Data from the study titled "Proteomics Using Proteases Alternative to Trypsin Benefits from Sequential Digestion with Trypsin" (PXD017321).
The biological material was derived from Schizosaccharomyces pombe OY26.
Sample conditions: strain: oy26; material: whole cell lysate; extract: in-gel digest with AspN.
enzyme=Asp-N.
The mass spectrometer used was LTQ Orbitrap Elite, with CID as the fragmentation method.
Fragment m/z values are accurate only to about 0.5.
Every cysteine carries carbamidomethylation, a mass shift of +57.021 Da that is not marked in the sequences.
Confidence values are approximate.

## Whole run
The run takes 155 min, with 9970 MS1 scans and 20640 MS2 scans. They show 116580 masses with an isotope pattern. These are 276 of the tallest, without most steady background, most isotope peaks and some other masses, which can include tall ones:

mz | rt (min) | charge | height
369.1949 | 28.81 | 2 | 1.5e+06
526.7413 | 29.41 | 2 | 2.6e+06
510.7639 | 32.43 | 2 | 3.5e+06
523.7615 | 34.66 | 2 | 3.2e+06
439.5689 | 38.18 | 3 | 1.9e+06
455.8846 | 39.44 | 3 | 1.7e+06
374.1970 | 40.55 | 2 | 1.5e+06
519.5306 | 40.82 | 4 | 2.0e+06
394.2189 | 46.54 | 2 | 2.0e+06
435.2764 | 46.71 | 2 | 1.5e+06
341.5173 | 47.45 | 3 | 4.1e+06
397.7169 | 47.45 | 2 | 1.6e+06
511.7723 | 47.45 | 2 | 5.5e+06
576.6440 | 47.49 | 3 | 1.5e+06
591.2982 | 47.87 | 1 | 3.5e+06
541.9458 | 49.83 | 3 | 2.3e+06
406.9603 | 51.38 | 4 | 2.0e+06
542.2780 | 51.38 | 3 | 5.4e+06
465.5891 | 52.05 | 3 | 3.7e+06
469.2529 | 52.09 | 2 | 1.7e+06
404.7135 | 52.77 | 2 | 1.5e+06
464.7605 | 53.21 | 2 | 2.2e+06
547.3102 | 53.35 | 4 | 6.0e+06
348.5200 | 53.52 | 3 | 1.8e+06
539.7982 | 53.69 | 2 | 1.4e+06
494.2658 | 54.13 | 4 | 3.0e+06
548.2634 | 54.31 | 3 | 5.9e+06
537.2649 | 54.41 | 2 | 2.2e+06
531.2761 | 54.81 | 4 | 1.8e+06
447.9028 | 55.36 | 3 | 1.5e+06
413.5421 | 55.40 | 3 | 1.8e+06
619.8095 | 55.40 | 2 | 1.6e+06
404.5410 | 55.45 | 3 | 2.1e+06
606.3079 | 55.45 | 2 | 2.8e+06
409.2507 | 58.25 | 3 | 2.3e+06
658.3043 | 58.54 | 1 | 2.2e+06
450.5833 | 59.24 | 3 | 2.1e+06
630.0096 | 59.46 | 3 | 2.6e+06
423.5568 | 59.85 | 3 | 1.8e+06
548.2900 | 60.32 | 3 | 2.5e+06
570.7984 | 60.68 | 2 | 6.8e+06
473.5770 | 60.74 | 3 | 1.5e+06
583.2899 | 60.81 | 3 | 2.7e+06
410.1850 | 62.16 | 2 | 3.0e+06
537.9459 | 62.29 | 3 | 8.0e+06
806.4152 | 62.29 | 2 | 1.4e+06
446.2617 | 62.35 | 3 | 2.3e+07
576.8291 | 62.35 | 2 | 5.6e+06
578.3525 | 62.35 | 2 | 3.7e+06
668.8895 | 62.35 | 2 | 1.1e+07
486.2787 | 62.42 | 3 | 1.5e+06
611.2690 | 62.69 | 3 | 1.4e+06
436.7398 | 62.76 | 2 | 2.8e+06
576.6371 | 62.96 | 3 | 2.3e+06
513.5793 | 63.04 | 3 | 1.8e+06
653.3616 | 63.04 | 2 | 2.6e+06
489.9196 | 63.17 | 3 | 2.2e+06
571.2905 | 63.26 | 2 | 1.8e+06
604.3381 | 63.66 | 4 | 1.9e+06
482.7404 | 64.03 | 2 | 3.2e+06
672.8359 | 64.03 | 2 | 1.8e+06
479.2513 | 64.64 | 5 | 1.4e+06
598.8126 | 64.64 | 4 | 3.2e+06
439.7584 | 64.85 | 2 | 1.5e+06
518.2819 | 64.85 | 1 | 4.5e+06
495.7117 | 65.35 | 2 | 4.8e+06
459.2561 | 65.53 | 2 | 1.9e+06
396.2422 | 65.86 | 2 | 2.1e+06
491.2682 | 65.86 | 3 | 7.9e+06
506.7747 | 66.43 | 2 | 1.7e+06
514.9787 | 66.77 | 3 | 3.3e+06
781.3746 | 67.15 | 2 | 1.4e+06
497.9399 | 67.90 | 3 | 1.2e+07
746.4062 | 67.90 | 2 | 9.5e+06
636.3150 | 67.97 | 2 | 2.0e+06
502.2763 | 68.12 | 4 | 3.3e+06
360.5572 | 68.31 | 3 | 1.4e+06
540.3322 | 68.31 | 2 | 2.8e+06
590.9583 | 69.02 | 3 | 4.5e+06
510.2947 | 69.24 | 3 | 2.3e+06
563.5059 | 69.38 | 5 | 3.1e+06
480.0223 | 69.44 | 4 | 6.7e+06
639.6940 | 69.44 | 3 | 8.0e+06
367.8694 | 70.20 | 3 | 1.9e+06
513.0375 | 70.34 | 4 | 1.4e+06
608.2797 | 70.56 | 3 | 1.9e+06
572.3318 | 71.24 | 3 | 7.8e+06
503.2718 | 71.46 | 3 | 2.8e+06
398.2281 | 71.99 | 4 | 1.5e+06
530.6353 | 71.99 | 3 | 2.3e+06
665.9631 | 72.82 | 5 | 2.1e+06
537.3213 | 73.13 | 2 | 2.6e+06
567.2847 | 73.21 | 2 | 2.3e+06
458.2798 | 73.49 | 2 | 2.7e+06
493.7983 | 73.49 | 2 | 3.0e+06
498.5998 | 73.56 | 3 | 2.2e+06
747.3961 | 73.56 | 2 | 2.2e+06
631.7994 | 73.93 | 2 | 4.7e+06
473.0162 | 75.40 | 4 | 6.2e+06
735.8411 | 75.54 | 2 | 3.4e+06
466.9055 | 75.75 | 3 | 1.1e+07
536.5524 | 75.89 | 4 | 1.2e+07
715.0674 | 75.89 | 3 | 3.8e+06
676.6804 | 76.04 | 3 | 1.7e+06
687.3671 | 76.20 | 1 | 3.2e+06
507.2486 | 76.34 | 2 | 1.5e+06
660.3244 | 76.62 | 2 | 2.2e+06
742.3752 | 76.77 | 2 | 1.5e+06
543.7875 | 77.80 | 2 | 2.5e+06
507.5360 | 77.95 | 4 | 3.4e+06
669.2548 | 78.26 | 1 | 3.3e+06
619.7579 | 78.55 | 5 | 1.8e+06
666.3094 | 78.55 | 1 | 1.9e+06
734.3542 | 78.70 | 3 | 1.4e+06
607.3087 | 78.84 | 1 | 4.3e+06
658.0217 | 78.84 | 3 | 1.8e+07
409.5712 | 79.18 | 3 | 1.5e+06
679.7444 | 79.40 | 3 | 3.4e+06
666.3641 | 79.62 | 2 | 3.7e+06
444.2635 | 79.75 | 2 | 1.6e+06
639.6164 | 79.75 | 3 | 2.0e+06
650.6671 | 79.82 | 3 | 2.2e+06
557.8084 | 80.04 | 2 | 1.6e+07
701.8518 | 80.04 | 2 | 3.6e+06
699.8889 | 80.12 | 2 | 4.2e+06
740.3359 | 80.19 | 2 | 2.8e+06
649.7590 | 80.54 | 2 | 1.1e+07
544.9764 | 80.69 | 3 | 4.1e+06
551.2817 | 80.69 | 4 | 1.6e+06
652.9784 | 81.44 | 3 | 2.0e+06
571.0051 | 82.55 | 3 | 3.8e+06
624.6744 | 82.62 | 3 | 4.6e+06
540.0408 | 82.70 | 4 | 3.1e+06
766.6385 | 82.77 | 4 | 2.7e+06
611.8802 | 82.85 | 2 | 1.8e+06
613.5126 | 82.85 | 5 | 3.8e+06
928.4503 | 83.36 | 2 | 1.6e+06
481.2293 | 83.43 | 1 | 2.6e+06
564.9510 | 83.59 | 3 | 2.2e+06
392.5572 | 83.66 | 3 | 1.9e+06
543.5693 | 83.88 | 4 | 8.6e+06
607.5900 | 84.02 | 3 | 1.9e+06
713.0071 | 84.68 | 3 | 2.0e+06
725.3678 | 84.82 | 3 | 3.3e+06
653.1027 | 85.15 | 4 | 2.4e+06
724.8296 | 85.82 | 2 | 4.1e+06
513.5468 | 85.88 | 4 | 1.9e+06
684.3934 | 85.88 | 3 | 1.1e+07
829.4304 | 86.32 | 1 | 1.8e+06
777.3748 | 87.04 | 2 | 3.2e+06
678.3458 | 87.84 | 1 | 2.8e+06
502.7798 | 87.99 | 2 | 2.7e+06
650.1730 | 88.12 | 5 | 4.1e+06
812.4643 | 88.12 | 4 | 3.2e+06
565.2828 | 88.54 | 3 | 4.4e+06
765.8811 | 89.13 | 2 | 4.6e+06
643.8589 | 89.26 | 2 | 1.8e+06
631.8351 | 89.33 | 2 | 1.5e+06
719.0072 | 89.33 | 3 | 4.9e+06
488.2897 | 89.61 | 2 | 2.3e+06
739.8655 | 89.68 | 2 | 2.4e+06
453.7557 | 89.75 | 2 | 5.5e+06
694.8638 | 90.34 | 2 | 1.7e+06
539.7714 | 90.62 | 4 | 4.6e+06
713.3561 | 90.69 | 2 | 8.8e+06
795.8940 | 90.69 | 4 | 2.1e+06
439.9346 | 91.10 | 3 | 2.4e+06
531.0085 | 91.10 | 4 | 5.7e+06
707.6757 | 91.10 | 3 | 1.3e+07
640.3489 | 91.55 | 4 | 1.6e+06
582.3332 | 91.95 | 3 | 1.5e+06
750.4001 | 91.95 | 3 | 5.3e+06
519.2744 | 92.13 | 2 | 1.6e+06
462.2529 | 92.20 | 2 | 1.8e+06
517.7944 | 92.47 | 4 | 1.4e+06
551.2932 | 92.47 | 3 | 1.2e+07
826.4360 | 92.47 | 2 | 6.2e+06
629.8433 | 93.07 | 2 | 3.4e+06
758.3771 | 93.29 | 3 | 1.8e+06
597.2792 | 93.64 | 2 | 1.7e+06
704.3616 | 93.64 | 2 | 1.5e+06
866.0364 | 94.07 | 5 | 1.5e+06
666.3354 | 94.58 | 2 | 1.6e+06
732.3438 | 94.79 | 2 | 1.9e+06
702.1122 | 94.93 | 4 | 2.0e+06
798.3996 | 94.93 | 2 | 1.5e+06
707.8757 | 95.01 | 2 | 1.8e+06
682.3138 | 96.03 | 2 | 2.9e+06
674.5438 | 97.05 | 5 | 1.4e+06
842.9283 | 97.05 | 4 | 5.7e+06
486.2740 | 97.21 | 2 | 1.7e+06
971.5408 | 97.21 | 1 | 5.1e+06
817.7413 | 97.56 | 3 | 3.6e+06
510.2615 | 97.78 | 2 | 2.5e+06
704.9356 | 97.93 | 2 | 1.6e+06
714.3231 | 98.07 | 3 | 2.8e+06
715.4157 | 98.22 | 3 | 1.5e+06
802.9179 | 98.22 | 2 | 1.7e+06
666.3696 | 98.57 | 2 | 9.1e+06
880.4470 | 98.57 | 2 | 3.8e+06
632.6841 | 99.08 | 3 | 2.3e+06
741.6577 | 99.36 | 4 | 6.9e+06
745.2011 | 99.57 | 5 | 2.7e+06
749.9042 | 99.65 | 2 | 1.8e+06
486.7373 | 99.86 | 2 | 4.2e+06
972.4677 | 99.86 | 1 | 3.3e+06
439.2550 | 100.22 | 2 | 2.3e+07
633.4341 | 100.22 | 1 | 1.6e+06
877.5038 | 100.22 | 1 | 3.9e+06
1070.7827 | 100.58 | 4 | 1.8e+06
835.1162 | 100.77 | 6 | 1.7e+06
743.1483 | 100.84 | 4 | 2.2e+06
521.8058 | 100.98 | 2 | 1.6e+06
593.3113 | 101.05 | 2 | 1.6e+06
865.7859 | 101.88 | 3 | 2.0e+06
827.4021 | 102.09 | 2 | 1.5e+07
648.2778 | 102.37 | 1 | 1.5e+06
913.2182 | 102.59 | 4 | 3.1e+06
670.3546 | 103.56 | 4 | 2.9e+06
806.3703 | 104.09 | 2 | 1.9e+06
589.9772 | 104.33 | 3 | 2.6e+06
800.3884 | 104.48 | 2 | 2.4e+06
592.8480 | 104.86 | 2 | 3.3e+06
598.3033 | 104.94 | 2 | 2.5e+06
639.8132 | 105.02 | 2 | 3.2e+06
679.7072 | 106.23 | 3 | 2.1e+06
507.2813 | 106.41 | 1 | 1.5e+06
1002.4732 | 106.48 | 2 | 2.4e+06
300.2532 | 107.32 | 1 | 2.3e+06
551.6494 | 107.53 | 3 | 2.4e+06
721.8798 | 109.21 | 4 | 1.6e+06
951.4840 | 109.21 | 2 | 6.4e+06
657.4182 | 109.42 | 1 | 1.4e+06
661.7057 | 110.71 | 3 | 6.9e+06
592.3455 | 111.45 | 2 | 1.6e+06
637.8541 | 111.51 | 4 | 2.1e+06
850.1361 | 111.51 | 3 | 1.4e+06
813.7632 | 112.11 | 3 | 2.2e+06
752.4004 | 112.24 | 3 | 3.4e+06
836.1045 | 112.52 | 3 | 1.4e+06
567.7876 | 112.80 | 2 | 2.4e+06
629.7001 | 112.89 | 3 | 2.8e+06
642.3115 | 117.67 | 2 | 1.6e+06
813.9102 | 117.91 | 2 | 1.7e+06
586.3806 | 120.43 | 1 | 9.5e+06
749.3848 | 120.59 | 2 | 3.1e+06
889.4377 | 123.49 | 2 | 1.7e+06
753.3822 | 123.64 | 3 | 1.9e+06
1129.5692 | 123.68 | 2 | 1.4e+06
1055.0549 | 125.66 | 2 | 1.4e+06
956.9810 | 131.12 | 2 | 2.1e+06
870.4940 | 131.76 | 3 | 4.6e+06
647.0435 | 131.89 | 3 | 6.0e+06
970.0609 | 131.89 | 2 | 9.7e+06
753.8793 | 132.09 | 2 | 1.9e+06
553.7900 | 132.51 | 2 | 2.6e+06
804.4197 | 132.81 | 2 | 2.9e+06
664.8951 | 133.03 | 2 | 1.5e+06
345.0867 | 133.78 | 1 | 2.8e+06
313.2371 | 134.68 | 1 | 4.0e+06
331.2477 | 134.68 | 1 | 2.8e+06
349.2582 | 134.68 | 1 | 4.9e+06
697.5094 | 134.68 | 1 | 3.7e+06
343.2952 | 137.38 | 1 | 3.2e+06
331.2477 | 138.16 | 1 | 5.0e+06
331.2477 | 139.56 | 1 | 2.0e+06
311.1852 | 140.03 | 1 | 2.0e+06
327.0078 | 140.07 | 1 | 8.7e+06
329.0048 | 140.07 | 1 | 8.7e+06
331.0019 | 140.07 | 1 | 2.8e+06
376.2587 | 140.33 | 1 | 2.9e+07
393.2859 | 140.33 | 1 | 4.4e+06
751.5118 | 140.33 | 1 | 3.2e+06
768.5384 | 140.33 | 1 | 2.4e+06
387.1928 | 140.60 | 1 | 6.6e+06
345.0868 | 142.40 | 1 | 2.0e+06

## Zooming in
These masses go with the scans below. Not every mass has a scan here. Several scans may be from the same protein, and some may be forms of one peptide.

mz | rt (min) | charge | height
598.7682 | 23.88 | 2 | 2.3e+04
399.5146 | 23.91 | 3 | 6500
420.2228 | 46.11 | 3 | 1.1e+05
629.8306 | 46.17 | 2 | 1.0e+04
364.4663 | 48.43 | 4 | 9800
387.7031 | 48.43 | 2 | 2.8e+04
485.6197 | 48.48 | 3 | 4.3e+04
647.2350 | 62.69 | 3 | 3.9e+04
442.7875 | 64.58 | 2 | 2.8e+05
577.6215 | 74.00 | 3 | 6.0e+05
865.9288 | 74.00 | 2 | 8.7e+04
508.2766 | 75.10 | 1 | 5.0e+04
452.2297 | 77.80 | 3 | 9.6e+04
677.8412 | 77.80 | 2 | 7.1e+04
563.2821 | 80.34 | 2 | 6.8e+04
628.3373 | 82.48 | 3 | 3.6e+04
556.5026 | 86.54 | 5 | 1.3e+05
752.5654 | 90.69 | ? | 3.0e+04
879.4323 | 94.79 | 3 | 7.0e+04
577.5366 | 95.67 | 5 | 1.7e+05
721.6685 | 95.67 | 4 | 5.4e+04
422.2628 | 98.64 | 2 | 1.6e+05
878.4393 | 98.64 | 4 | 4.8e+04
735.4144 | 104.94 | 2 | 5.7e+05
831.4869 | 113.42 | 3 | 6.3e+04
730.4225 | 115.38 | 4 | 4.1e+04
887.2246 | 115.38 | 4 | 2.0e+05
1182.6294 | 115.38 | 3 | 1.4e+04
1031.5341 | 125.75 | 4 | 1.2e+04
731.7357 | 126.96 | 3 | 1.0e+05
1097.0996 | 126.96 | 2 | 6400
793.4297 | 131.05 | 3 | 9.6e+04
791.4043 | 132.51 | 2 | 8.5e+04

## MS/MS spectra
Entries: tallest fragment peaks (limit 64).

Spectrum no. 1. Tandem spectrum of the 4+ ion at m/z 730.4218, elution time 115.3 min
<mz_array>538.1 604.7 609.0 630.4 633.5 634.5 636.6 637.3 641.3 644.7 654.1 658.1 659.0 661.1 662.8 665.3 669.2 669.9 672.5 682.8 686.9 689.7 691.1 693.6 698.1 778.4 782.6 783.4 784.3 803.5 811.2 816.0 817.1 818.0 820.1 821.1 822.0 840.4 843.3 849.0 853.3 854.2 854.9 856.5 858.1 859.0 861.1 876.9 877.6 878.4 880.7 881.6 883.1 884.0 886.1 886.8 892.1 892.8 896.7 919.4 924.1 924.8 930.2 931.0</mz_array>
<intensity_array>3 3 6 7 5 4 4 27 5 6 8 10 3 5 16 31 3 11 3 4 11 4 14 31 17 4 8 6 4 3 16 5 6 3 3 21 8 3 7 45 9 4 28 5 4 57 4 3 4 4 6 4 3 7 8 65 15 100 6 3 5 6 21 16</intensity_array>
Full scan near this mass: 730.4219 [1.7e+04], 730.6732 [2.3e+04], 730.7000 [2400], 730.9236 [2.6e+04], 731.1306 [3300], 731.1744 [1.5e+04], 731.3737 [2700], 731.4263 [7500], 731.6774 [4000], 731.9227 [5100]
Best match: DDVDKVIALALSHSRIGSKNNLLITIL
Certainty: confident, 98%
Other contenders: nothing close
What each peak is: 811.2 b_15++, 821.1 b_23+++, 856.5 b_8

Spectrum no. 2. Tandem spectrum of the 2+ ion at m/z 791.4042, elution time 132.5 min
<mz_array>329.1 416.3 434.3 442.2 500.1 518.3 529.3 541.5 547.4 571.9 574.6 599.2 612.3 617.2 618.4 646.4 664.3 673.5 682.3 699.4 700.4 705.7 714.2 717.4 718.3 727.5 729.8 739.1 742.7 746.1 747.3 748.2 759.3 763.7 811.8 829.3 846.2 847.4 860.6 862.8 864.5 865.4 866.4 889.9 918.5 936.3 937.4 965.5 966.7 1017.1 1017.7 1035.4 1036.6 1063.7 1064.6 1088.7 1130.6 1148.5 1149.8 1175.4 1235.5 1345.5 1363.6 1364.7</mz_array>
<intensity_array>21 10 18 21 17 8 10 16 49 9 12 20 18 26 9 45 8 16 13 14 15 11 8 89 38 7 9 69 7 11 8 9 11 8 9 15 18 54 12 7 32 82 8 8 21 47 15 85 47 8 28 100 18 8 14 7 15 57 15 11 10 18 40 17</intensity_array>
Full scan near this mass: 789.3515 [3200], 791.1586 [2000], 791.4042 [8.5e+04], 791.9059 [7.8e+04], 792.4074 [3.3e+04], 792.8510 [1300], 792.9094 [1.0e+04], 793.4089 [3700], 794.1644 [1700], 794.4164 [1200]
Best match: DSVSEVTFAVLSQLS
Certainty: confident, 99%
Other contenders: nothing close
What each peak is: 329.1 y_3-H2O, 434.3 y_4, 500.1 b_5-H2O, 518.3 b_5, 529.3 y_5-H2O, 547.4 y_5, 599.2 b_6-H2O, 617.2 b_6, 618.4 b_6 iso1, 646.4 y_6, 717.4 y_7, 847.4 y_8-NH3 or b_8-H2O, 864.5 y_8, 865.4 b_8, 866.4 b_8 iso1, 936.3 b_9, 937.4 b_9 iso1, 965.5 y_9, 966.7 y_9 iso1, 1035.4 b_10, 1036.6 b_10 iso1, 1064.6 y_10, 1130.6 b_11-H2O, 1148.5 b_11, 1235.5 b_12, 1363.6 b_13, 1364.7 b_13 iso1

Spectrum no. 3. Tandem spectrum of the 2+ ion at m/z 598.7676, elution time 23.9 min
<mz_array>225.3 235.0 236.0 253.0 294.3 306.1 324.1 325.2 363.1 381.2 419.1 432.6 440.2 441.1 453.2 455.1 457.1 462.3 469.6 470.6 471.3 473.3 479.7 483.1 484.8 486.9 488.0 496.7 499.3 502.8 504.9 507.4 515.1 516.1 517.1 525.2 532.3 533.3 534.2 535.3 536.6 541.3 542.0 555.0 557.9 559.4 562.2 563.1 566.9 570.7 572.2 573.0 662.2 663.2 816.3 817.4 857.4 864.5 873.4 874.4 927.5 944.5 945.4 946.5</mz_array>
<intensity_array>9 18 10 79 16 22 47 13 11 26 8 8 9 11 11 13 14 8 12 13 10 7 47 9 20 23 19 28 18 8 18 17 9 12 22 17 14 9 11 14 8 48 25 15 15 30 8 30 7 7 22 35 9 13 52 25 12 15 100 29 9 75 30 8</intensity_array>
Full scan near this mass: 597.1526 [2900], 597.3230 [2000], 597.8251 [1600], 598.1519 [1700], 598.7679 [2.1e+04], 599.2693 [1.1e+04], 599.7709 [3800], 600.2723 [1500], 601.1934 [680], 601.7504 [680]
Best match: DHAGPGKNSQGE
Certainty: confident, 99%
Other contenders: nothing close
What each peak is: 235.0 b_2-H2O, 253.0 b_2, 306.1 b_3-H2O, 324.1 b_3, 363.1 b_4-H2O, 381.2 b_4, 534.2 y_5, 535.3 b_6, 541.3 y_11++, 662.2 y_6, 816.3 y_8, 817.4 y_8 iso1, 864.5 b_9, 873.4 y_9, 874.4 y_9 iso1, 927.5 y_10-NH3, 944.5 y_10, 945.4 y_10 iso1

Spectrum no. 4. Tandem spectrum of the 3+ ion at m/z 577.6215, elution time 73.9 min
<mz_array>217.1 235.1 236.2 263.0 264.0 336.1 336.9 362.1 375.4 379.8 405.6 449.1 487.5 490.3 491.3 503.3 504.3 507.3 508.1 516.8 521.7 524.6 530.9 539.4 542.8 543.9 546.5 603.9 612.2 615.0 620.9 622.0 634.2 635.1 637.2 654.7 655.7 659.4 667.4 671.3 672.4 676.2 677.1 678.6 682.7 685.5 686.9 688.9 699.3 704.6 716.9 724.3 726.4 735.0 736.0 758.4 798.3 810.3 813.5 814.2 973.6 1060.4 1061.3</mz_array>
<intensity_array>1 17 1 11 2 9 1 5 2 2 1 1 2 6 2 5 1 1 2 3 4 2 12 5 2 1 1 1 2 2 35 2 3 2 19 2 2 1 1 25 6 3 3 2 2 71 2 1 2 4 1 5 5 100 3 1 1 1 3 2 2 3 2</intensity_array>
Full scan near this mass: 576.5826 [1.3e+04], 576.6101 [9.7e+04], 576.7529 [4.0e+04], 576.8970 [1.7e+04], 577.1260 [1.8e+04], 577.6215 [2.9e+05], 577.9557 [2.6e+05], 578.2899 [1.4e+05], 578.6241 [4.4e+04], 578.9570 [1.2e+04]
Best match: DFVEYRYSPAQLRS
Certainty: confident, 99%
Other contenders: nothing close
What each peak is: 235.1 a_2, 263.0 b_2, 336.1 y_6++, 362.1 b_3, 487.5 b_7++, 503.3 y_4, 504.3 y_4 iso1, 521.7 b_8-H2O++, 530.9 b_8++, 615.0 b_10++, 620.9 y_10++, 637.2 b_5-NH3, 671.3 y_6, 672.4 y_6 iso1, 685.5 y_11++, 735.0 y_12++, 758.4 y_7, 813.5 b_13++, 1060.4 b_8, 1061.3 b_8 iso1

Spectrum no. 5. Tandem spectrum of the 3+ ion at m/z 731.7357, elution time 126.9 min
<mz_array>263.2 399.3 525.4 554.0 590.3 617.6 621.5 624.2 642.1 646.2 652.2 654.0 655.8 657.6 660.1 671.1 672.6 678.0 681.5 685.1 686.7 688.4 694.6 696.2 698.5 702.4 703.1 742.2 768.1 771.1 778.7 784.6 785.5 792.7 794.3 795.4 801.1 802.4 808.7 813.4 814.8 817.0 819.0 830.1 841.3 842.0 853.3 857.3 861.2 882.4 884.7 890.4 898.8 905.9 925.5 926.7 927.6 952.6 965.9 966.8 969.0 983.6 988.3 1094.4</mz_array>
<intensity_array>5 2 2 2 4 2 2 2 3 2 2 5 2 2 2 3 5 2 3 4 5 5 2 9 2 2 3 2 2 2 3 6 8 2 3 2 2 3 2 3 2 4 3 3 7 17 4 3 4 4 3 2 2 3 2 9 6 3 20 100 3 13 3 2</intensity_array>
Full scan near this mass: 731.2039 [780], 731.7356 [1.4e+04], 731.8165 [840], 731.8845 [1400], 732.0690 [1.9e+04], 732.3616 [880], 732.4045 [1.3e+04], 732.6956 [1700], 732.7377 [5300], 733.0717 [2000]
Best match: DILGILTLDDPSRVTHALPF
Certainty: fairly confident, 90%
Other contenders: nothing close
What each peak is: 263.2 y_2, 678.0 y_12++, 784.6 y_7, 926.7 y_17++, 965.9 b_18++

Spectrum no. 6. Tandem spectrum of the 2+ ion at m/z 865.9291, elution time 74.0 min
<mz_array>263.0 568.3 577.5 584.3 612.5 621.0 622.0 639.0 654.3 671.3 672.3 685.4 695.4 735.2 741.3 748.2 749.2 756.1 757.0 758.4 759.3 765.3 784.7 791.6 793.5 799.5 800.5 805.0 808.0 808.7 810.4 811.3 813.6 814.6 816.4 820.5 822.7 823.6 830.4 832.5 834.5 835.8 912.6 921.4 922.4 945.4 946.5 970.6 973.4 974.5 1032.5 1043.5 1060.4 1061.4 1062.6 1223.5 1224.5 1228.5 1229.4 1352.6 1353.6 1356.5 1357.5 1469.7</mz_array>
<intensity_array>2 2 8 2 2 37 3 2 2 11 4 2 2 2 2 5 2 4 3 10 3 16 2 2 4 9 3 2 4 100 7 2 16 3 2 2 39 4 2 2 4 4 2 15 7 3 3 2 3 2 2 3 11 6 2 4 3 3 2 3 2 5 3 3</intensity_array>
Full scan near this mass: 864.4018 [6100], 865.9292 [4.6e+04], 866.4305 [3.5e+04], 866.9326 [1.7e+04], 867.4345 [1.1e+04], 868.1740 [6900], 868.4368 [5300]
Same neutral mass as scan 4, at another charge and at about the same time. Recurring here: that scan's b_8, b_13++, y_6, y_7 and y_10++.
Best match: DFVEYRYSPAQLRS
Certainty: confident, 99%
Other contenders: nothing close
What each peak is: 621.0 y_10++, 671.3 y_6, 672.3 y_6 iso1, 758.4 y_7, 759.3 y_7 iso1, 799.5 y_13-H2O++, 808.7 y_13++, 810.4 b_6, 811.3 b_6 iso1, 813.6 b_13++, 921.4 y_8, 922.4 y_8 iso1, 945.4 a_7, 973.4 b_7, 974.5 b_7 iso1, 1043.5 b_8-NH3, 1060.4 b_8, 1061.4 b_8 iso1, 1223.5 y_10-NH3, 1224.5 y_10-NH3 iso1, 1228.5 b_10, 1229.4 b_10 iso1, 1352.6 y_11-NH3, 1353.6 y_11-NH3 iso1, 1356.5 b_11, 1357.5 b_11 iso1, 1469.7 b_12

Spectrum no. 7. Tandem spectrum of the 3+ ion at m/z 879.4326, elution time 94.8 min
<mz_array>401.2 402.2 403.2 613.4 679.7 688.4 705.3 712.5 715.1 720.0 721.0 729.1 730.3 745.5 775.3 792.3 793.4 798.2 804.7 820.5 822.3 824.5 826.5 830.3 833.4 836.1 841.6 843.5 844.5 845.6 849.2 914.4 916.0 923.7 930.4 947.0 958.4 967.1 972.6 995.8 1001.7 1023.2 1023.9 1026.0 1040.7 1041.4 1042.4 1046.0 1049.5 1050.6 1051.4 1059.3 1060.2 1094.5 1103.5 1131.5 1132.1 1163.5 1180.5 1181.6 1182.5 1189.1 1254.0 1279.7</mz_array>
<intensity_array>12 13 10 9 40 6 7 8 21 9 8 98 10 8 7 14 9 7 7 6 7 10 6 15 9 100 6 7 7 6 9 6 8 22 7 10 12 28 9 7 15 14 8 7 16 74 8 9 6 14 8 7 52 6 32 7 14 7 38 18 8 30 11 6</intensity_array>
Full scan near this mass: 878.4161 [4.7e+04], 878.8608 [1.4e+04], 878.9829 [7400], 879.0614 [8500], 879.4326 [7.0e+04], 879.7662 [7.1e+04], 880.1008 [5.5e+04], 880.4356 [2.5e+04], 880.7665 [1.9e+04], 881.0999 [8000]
Best match: DKISSTIVAQSARVPCMSWSGNEL
Certainty: fairly confident, 90%
Other contenders: nothing close
What each peak is: 679.7 b_13++, 688.4 y_6-NH3, 705.3 y_6, 720.0 b_14-H2O++, 729.1 b_14++, 745.5 b_7, 775.3 y_7-NH3, 792.3 y_7, 826.5 b_8-H2O, 836.1 b_23+++, 844.5 b_8, 1050.6 b_19-H2O++, 1103.5 b_20++, 1163.5 y_10-NH3, 1180.5 y_10, 1181.6 y_10 iso1, 1279.7 y_11

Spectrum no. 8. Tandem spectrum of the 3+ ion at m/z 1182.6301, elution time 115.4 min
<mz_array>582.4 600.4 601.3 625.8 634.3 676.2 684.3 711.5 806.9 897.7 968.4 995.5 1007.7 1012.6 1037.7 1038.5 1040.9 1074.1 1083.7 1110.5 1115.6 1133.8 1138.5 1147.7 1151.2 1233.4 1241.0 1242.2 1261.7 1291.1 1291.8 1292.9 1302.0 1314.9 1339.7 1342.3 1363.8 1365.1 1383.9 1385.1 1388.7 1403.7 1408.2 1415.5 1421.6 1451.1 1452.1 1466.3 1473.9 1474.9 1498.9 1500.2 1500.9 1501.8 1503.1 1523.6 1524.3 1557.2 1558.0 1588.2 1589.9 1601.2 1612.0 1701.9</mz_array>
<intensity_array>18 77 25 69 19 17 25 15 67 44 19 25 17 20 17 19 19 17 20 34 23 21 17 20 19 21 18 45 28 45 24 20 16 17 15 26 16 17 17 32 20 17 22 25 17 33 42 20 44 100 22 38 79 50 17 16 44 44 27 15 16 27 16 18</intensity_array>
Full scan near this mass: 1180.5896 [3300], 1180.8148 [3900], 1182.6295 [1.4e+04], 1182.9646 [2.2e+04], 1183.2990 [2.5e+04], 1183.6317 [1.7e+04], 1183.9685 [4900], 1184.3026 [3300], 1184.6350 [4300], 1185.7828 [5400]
Best match: DASVKVPAEWTTVNIKPKDSVSEVTFAVLSQLS
Certainty: fairly confident, 90%
Other contenders: nothing close
What each peak is: 600.4 b_6, 601.3 b_6 iso1, 897.7 b_9, 968.4 y_18++, 1040.9 b_19++, 1083.7 b_10, 1133.8 b_21++, 1291.1 b_24++, 1385.1 b_13, 1415.5 b_26++, 1451.1 b_27++, 1473.9 y_27++, 1498.9 b_14, 1500.2 b_28++, 1523.6 y_28++, 1557.2 b_29++, 1612.0 b_15

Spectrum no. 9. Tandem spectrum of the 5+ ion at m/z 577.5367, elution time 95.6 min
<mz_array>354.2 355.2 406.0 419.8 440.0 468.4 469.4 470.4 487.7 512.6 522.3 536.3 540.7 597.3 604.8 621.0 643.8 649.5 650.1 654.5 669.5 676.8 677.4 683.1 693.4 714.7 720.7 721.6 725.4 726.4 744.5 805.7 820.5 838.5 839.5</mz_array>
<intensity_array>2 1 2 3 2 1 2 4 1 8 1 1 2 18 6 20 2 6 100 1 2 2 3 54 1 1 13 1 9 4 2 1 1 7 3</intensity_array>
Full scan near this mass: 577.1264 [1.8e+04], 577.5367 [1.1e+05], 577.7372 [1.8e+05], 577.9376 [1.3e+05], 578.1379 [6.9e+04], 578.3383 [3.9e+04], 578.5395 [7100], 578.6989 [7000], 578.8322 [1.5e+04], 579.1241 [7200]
Best match: DKLLPSALVSALNEDGRRHVTLLPRL
Certainty: fairly confident, 90%
Other contenders: nothing close
What each peak is: 419.8 b_8++, 469.4 b_9++, 470.4 b_4, 512.6 b_10++, 597.3 y_15+++, 604.8 b_12++, 621.0 y_16+++, 650.1 y_17+++, 683.1 y_18+++, 720.7 y_19+++, 725.4 b_7

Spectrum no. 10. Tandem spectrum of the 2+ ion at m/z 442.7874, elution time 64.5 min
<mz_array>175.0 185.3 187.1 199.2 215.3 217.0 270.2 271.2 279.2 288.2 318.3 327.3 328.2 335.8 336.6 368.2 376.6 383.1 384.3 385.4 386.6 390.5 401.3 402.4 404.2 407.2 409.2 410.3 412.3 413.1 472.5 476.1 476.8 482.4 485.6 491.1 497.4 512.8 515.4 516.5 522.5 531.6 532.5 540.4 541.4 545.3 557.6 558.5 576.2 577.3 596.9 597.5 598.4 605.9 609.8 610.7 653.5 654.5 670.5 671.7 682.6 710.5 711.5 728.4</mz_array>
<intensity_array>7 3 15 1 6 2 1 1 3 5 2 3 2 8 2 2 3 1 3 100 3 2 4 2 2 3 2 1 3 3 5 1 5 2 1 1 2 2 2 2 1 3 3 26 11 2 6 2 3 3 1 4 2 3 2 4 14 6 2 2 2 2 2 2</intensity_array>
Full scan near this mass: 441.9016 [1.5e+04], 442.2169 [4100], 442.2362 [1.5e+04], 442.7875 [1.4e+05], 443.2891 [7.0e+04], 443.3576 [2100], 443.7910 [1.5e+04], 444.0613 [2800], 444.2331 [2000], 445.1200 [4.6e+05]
Best match: DVILRLR
Certainty: fairly confident, 85%
Other contenders: anything else [doubtful, 15%]
What each peak is: 187.1 a_2, 215.3 b_2, 288.2 y_2, 335.8 y_5++, 385.4 y_6++, 540.4 y_4-NH3, 541.4 y_4-NH3 iso1, 557.6 y_4, 558.5 y_4 iso1, 597.5 b_5, 598.4 b_5 iso1, 653.5 y_5-NH3, 654.5 y_5-NH3 iso1, 670.5 y_5, 710.5 b_6

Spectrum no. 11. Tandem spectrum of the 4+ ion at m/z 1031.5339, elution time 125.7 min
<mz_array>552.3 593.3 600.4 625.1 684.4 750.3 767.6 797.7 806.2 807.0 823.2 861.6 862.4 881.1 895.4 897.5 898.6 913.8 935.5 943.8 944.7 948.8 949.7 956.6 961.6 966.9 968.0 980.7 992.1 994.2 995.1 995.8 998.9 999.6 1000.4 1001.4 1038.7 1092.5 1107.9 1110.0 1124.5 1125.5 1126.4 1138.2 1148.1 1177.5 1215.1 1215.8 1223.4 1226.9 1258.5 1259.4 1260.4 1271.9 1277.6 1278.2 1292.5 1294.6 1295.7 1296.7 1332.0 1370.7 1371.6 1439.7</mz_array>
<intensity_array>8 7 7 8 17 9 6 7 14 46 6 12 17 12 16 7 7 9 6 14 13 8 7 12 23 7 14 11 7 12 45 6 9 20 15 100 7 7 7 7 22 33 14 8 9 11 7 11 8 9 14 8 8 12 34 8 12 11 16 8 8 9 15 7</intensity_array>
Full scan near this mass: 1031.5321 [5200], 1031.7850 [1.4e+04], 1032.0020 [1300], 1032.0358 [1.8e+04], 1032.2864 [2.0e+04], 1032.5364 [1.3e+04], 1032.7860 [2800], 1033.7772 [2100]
Best match: DASVKVPAEWTTVNIKPKDSVSEVTFAVLSQLSDEGYL
Certainty: fairly confident, 90%
Other contenders: nothing close
What each peak is: 600.4 b_6, 897.5 b_9, 980.7 y_27+++, 1124.5 y_10, 1177.5 b_22++, 1294.6 y_12, 1370.7 y_25++

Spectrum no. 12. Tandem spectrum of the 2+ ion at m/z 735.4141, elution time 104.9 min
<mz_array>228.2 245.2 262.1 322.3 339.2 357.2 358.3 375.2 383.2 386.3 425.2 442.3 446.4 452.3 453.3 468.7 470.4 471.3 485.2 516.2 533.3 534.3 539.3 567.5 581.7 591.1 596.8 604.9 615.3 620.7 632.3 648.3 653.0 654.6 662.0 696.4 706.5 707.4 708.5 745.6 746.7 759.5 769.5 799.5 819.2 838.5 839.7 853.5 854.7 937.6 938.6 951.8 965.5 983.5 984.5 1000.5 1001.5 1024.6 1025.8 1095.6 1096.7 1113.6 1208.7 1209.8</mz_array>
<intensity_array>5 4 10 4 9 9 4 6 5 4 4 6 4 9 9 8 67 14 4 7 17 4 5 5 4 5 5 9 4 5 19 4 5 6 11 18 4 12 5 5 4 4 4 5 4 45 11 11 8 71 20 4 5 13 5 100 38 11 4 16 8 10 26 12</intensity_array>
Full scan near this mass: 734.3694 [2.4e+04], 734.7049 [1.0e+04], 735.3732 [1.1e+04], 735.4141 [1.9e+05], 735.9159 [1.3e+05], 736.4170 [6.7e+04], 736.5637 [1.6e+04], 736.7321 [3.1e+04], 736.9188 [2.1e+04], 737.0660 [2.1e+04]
Best match: DKLLPSALVSALNE
Certainty: confident, 99%
Other contenders: nothing close
What each peak is: 262.1 y_2, 339.2 b_3-H2O, 357.2 b_3, 375.2 y_3, 442.3 a_4, 446.4 y_4, 452.3 b_4-H2O, 470.4 b_4, 471.3 b_4 iso1, 516.2 y_5-NH3, 533.3 y_5, 534.3 y_5 iso1, 615.3 y_6-NH3, 632.3 y_6, 662.0 b_13++, 707.4 b_7-H2O, 799.5 y_8-NH3, 838.5 b_8, 839.7 b_8 iso1, 937.6 b_9, 938.6 b_9 iso1, 983.5 y_10-NH3, 984.5 y_10-NH3 iso1, 1000.5 y_10, 1001.5 y_10 iso1, 1024.6 b_10, 1025.8 b_10 iso1, 1095.6 b_11, 1113.6 y_11, 1208.7 b_12, 1209.8 b_12 iso1

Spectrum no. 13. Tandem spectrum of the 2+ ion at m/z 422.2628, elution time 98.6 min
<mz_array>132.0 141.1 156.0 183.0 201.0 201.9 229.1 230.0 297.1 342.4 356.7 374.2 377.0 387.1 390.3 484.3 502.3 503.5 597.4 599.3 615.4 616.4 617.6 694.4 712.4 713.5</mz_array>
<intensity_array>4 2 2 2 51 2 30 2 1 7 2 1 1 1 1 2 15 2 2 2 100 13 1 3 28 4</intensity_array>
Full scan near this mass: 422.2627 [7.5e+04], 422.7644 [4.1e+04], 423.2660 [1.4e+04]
Best match: DILKELI
Certainty: leaning, 65%
Other contenders: DLIKELI [doubtful, 30%]
Leucine and isoleucine cannot be told apart here.
What each peak is, assuming the first: 132.0 y_1, 201.0 a_2, 229.1 b_2, 374.2 y_3, 502.3 y_4, 503.5 y_4 iso1, 599.3 b_5, 615.4 y_5, 616.4 y_5 iso1, 694.4 b_6-H2O, 712.4 b_6, 713.5 b_6 iso1

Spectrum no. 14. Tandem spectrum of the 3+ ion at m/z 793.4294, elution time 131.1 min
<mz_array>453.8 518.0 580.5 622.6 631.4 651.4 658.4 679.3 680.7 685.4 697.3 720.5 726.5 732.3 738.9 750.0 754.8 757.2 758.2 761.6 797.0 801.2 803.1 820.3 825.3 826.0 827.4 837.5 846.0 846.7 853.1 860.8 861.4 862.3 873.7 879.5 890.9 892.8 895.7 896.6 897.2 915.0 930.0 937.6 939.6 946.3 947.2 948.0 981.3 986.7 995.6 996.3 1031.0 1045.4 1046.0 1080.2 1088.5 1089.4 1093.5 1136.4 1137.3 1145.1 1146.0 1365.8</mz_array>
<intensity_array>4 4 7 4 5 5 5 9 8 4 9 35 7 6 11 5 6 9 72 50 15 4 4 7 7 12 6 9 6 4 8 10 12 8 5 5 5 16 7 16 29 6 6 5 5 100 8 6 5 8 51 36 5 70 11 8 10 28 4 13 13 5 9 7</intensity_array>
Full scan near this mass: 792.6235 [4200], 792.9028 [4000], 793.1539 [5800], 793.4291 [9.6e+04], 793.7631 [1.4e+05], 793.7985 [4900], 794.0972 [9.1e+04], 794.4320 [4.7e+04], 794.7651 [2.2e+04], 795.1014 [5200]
Best match: DAISVFYAQELQRAGAAVVVSLA
Certainty: confident, 99%
Other contenders: nothing close
What each peak is: 658.4 y_7, 761.6 b_13++, 797.0 b_14++, 861.4 b_16++, 873.7 y_17++, 896.6 b_17++, 946.3 b_18++, 986.7 b_19-H2O++, 995.6 b_9 or b_19++, 1045.4 b_20++, 1088.5 b_21++, 1136.4 b_22-H2O++, 1145.1 b_22++

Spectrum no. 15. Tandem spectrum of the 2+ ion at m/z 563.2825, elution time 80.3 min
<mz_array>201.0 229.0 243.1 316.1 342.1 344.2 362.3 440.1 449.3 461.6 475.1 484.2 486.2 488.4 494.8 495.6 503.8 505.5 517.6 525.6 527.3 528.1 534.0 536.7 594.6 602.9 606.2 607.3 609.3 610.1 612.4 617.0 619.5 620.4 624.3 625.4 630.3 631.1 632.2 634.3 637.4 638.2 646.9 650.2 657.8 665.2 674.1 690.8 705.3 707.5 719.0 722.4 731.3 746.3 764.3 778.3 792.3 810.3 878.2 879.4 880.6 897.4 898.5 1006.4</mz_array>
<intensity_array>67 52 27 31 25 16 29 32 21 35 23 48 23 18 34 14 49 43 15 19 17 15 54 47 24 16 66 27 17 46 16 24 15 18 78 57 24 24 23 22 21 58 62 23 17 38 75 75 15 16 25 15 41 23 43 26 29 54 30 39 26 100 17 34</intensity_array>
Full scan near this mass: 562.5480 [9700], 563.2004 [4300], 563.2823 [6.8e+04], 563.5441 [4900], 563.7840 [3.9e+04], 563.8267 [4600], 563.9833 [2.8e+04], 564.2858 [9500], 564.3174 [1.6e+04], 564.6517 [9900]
Best match: DLSWYVNKT
Certainty: confident, 99%
Other contenders: nothing close
What each peak is: 201.0 a_2, 229.0 b_2, 316.1 b_3, 449.3 y_7++, 484.2 b_4-H2O, 503.8 b_8++, 624.3 y_5, 665.2 b_5, 746.3 b_6-H2O, 764.3 b_6, 810.3 y_6, 878.2 b_7, 897.4 y_7, 898.5 y_7 iso1, 1006.4 b_8

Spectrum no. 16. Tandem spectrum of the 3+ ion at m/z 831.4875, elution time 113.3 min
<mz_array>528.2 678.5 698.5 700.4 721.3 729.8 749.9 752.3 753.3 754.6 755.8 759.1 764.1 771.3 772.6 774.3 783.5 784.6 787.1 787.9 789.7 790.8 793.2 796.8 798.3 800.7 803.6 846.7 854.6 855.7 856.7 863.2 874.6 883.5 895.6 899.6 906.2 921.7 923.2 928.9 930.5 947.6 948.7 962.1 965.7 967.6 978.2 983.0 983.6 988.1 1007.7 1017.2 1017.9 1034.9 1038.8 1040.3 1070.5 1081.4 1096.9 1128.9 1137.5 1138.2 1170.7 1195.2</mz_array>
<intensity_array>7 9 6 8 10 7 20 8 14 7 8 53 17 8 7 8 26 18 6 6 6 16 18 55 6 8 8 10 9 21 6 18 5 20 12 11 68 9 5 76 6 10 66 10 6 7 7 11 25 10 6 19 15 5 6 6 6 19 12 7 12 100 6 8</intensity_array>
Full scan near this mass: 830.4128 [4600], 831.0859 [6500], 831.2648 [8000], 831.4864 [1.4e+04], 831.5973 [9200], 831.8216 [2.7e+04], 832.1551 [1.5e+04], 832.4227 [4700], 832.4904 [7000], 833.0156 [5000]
Best match: DGQNLATTQQLKVQIAPLLKIIS
Certainty: confident, 99%
Other contenders: nothing close
What each peak is: 528.2 b_5, 700.4 b_7, 721.3 b_20+++, 759.1 b_21+++, 774.3 y_21+++ or y_14-NH3++, 783.5 y_7, 796.8 b_22+++, 846.7 y_15++ or b_16-H2O++, 854.6 y_8, 855.7 b_16++, 947.6 y_17++, 967.6 y_9, 983.6 y_18++, 1017.2 b_19++, 1081.4 b_20++, 1096.9 y_20++, 1170.7 b_11

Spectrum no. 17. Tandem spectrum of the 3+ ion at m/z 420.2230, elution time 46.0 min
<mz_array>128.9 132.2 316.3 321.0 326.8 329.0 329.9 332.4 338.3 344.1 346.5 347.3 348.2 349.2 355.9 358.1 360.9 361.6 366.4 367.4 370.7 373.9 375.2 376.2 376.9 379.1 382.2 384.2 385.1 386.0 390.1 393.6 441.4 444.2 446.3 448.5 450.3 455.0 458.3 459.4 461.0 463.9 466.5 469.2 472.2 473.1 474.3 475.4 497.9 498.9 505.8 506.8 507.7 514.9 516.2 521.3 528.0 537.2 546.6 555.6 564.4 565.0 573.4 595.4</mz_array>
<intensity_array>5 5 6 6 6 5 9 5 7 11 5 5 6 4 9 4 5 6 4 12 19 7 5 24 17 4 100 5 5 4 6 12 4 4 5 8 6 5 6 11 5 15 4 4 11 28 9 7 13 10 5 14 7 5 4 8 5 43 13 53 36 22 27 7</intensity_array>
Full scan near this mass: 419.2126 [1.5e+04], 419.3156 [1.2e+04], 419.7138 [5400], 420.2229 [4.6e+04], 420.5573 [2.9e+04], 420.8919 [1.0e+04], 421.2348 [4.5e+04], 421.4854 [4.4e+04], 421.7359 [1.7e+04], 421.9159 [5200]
Best match: DAKFSHRTPSL
Certainty: confident, 99%
Other contenders: nothing close
What each peak is: 132.2 y_1, 316.3 y_3, 344.1 b_6++, 355.9 y_6++, 382.2 y_10+++, 472.2 b_8++, 473.1 y_8++, 537.2 y_9++, 555.6 b_10-H2O++ or b_10-NH3++, 564.4 b_10++, 573.4 y_5

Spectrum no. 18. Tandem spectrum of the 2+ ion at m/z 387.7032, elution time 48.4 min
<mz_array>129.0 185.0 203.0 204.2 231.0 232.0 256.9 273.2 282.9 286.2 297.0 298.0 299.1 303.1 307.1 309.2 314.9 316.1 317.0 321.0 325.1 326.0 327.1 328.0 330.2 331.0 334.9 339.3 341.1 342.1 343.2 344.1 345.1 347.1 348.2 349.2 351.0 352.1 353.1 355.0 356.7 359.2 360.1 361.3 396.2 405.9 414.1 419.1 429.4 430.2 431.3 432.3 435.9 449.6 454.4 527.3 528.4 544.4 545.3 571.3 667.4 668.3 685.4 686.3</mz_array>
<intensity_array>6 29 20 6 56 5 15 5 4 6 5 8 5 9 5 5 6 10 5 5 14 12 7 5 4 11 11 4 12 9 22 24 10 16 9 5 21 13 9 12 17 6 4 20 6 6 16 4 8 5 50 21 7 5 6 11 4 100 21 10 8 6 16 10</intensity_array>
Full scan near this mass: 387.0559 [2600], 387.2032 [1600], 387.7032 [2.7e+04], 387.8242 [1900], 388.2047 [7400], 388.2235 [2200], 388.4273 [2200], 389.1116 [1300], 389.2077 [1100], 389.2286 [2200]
Best match: DDLKVNA
Certainty: confident, 99%
Other contenders: nothing close
What each peak is: 203.0 a_2, 231.0 b_2, 303.1 y_3, 316.1 a_3, 330.2 y_6++, 344.1 b_3, 431.3 y_4, 432.3 y_4 iso1, 527.3 y_5-NH3, 528.4 y_5-NH3 iso1, 544.4 y_5, 545.3 y_5 iso1, 571.3 b_5, 667.4 b_6-H2O, 685.4 b_6

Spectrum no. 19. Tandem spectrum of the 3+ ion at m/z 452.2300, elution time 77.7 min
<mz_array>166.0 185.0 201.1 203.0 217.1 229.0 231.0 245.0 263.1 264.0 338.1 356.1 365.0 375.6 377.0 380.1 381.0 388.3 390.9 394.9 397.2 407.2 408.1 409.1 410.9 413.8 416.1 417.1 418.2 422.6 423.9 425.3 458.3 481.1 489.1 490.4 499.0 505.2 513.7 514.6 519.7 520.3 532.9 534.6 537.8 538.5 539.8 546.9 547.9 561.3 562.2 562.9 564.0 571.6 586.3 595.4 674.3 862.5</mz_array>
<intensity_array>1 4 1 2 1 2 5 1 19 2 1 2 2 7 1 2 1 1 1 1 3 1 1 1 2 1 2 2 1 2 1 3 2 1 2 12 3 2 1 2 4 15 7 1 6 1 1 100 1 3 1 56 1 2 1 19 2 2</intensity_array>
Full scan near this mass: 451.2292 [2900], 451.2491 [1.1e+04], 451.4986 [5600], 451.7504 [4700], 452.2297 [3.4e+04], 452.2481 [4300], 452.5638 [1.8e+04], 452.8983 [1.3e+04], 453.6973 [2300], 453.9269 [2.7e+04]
Best match: DDPSRVTHALPF
Certainty: confident, 98%
Other contenders: nothing close
What each peak is: 203.0 a_2, 231.0 b_2, 263.1 y_2, 375.6 y_10+++, 490.4 b_9++, 537.8 b_10-H2O++, 546.9 b_10++, 562.9 y_10++, 595.4 b_11++

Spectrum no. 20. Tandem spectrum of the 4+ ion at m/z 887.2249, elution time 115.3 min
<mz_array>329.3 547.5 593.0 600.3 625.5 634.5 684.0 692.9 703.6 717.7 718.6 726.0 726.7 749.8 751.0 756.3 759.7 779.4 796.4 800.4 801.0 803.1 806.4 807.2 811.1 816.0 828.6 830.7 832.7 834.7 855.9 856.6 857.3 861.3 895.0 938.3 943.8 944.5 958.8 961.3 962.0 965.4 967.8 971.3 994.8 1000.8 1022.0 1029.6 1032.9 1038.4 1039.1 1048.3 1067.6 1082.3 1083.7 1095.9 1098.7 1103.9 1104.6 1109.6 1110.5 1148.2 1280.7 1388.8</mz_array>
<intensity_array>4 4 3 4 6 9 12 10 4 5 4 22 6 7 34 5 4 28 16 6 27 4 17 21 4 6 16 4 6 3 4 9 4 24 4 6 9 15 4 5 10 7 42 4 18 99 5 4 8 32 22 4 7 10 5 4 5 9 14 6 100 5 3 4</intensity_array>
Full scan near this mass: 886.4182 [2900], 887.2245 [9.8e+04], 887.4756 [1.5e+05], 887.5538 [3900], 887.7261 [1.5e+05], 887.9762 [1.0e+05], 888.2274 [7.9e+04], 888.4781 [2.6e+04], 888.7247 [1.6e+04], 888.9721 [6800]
Best match: DASVKVPAEWTTVNIKPKDSVSEVTFAVLSQLS
Certainty: confident, 98%
Other contenders: nothing close
What each peak is: 329.3 y_3-H2O, 593.0 b_11++, 600.3 b_6, 692.9 b_13++, 806.4 b_15++, 861.3 b_24+++ or b_16-H2O++, 967.8 b_27+++ or y_18++, 1000.8 b_28+++, 1038.4 b_29+++, 1083.7 b_10, 1280.7 y_12

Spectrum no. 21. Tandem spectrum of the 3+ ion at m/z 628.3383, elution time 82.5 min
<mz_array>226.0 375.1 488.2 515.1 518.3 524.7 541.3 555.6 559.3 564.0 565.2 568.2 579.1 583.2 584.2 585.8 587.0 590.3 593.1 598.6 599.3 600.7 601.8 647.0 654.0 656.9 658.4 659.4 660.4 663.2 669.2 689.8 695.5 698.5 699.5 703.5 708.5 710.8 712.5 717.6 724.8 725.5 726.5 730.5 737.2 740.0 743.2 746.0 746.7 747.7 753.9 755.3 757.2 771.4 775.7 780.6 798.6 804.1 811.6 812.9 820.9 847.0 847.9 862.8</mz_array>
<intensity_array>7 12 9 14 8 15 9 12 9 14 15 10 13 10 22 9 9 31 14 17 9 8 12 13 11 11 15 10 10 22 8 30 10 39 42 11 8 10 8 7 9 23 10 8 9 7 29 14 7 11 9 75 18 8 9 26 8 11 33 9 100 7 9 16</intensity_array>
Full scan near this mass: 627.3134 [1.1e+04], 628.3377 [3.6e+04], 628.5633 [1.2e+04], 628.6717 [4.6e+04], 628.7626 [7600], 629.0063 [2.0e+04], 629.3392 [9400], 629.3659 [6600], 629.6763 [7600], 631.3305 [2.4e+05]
Best match: DKMLAVVCGALVRAHATA
Certainty: confident, 99%
Other contenders: nothing close
What each peak is: 226.0 b_2-H2O, 375.1 b_3, 488.2 b_4, 559.3 b_5, 564.0 y_11++, 590.3 y_17+++, 658.4 b_6, 698.5 y_14++, 725.5 y_7, 726.5 y_7 iso1, 743.2 b_14++, 755.3 y_15++, 811.6 b_15++, 820.9 y_16++, 847.0 b_16++

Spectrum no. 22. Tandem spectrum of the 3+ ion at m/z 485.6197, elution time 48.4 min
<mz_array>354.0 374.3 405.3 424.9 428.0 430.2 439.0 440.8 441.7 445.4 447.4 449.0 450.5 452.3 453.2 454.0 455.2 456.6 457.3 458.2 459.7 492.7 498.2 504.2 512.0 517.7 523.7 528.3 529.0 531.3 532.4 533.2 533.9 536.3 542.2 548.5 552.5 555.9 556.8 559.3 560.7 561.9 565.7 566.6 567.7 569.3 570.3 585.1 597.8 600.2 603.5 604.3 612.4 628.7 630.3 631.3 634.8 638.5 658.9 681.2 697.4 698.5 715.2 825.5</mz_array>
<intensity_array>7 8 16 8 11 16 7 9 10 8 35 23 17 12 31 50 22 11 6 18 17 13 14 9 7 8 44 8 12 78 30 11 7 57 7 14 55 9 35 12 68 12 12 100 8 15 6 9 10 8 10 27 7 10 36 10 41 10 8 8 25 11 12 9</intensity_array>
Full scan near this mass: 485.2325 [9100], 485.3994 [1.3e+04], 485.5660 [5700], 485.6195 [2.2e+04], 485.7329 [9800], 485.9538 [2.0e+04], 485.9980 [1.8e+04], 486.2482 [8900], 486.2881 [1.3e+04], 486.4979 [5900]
Best match: DRLIAQKVTSARP
Certainty: confident, 99%
Other contenders: nothing close
What each peak is: 430.2 y_4, 447.4 y_12+++ or b_12+++, 498.2 b_4, 531.3 y_5, 532.4 y_5 iso1, 556.8 b_10++, 569.3 b_5, 570.3 b_5 iso1, 630.3 y_6, 631.3 y_6 iso1, 697.4 b_6, 698.5 b_6 iso1, 825.5 b_7

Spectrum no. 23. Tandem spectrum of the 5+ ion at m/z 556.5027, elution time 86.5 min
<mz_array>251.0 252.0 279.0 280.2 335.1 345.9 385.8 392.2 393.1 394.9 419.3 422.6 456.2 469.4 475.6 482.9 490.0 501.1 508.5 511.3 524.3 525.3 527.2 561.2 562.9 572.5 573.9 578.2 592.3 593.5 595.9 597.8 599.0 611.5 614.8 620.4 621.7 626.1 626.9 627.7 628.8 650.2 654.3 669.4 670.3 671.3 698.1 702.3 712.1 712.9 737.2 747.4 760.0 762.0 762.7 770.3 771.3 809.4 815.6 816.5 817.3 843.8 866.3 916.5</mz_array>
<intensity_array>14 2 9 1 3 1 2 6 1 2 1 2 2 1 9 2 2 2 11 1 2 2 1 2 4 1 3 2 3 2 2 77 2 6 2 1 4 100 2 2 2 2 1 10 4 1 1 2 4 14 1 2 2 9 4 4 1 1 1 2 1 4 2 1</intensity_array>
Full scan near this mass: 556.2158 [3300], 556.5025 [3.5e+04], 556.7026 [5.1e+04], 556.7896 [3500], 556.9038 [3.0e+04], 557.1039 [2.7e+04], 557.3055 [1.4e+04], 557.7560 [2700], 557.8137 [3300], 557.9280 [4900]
Best match: DYLFGRAGNVYVGGKLQAVTPIRHF
Certainty: confident, 99%
Other contenders: nothing close
What each peak is: 251.0 a_2, 279.0 b_2, 335.1 y_5++, 385.8 y_6++, 392.2 b_3, 393.1 b_3 iso1, 475.6 y_13+++, 508.5 y_14+++, 578.2 b_5-H2O, 628.8 b_11++, 669.4 y_5, 670.3 y_5 iso1, 712.9 y_13++, 762.0 y_14++, 770.3 y_6, 771.3 y_6 iso1

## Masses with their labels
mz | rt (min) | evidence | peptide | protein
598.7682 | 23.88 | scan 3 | DHAGPGKNSQGE | sua1
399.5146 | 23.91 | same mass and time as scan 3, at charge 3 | DHAGPGKNSQGE | sua1
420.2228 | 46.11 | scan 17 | DAKFSHRTPSL | cut6
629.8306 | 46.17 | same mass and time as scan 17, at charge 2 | DAKFSHRTPSL | cut6
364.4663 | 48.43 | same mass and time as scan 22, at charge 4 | DRLIAQKVTSARP | cut6
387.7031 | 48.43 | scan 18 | DDLKVNA | cut6
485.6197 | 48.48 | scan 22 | DRLIAQKVTSARP | cut6
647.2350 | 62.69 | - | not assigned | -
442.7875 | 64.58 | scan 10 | DVILRLR | cut6
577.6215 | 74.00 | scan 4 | DFVEYRYSPAQLRS | sua1
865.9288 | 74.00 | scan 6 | DFVEYRYSPAQLRS | sua1
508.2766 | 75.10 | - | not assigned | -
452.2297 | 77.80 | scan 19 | DDPSRVTHALPF | cut6
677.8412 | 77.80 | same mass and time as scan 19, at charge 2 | DDPSRVTHALPF | cut6
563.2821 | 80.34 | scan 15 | DLSWYVNKT | cut6
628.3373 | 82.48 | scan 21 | DKMLAVVCGALVRAHATA | cut6
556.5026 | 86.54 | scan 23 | DYLFGRAGNVYVGGKLQAVTPIRHF | sua1
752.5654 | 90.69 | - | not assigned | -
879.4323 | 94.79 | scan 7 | DKISSTIVAQSARVPCMSWSGNEL | cut6
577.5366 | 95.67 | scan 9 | DKLLPSALVSALNEDGRRHVTLLPRL | sua1
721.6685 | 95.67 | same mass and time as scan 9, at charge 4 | DKLLPSALVSALNEDGRRHVTLLPRL | sua1
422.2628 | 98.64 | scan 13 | DILKELI (I or L uncertain) | cut6 (or a close relative)
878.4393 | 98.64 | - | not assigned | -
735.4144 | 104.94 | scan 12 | DKLLPSALVSALNE | sua1
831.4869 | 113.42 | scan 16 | DGQNLATTQQLKVQIAPLLKIIS | cut6
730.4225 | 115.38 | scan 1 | DDVDKVIALALSHSRIGSKNNLLITIL | cut6
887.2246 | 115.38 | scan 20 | DASVKVPAEWTTVNIKPKDSVSEVTFAVLSQLS | sua1
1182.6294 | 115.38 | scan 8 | DASVKVPAEWTTVNIKPKDSVSEVTFAVLSQLS | sua1
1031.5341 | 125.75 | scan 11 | DASVKVPAEWTTVNIKPKDSVSEVTFAVLSQLSDEGYL | sua1
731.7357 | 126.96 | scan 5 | DILGILTLDDPSRVTHALPF | cut6
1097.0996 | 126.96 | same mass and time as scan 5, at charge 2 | DILGILTLDDPSRVTHALPF | cut6
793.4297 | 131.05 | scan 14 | DAISVFYAQELQRAGAAVVVSLA | sua1
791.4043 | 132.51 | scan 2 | DSVSEVTFAVLSQLS | sua1

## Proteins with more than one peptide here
- Scans 1, 5, 7, 10, 13, 15, 16, 17, 18, 19, 21 and 22: 12 peptides of Acetyl-CoA carboxylase (cut6, P78820). These scans cover residues 111-117, 195-218, 573-603, 772-791, 900-922, 959-965, 970-996, 1067-1084 and 1182-1190 of its 2280 residues. 1 of the peptides could also come from a close relative.
- Scans 2, 3, 4, 6, 8, 9, 11, 12, 14, 20 and 23: 9 peptides of Sulfate adenylyltransferase (sua1, P78937). These scans cover residues 141-179, 289-300, 402-450 and 453-490 of its 490 residues.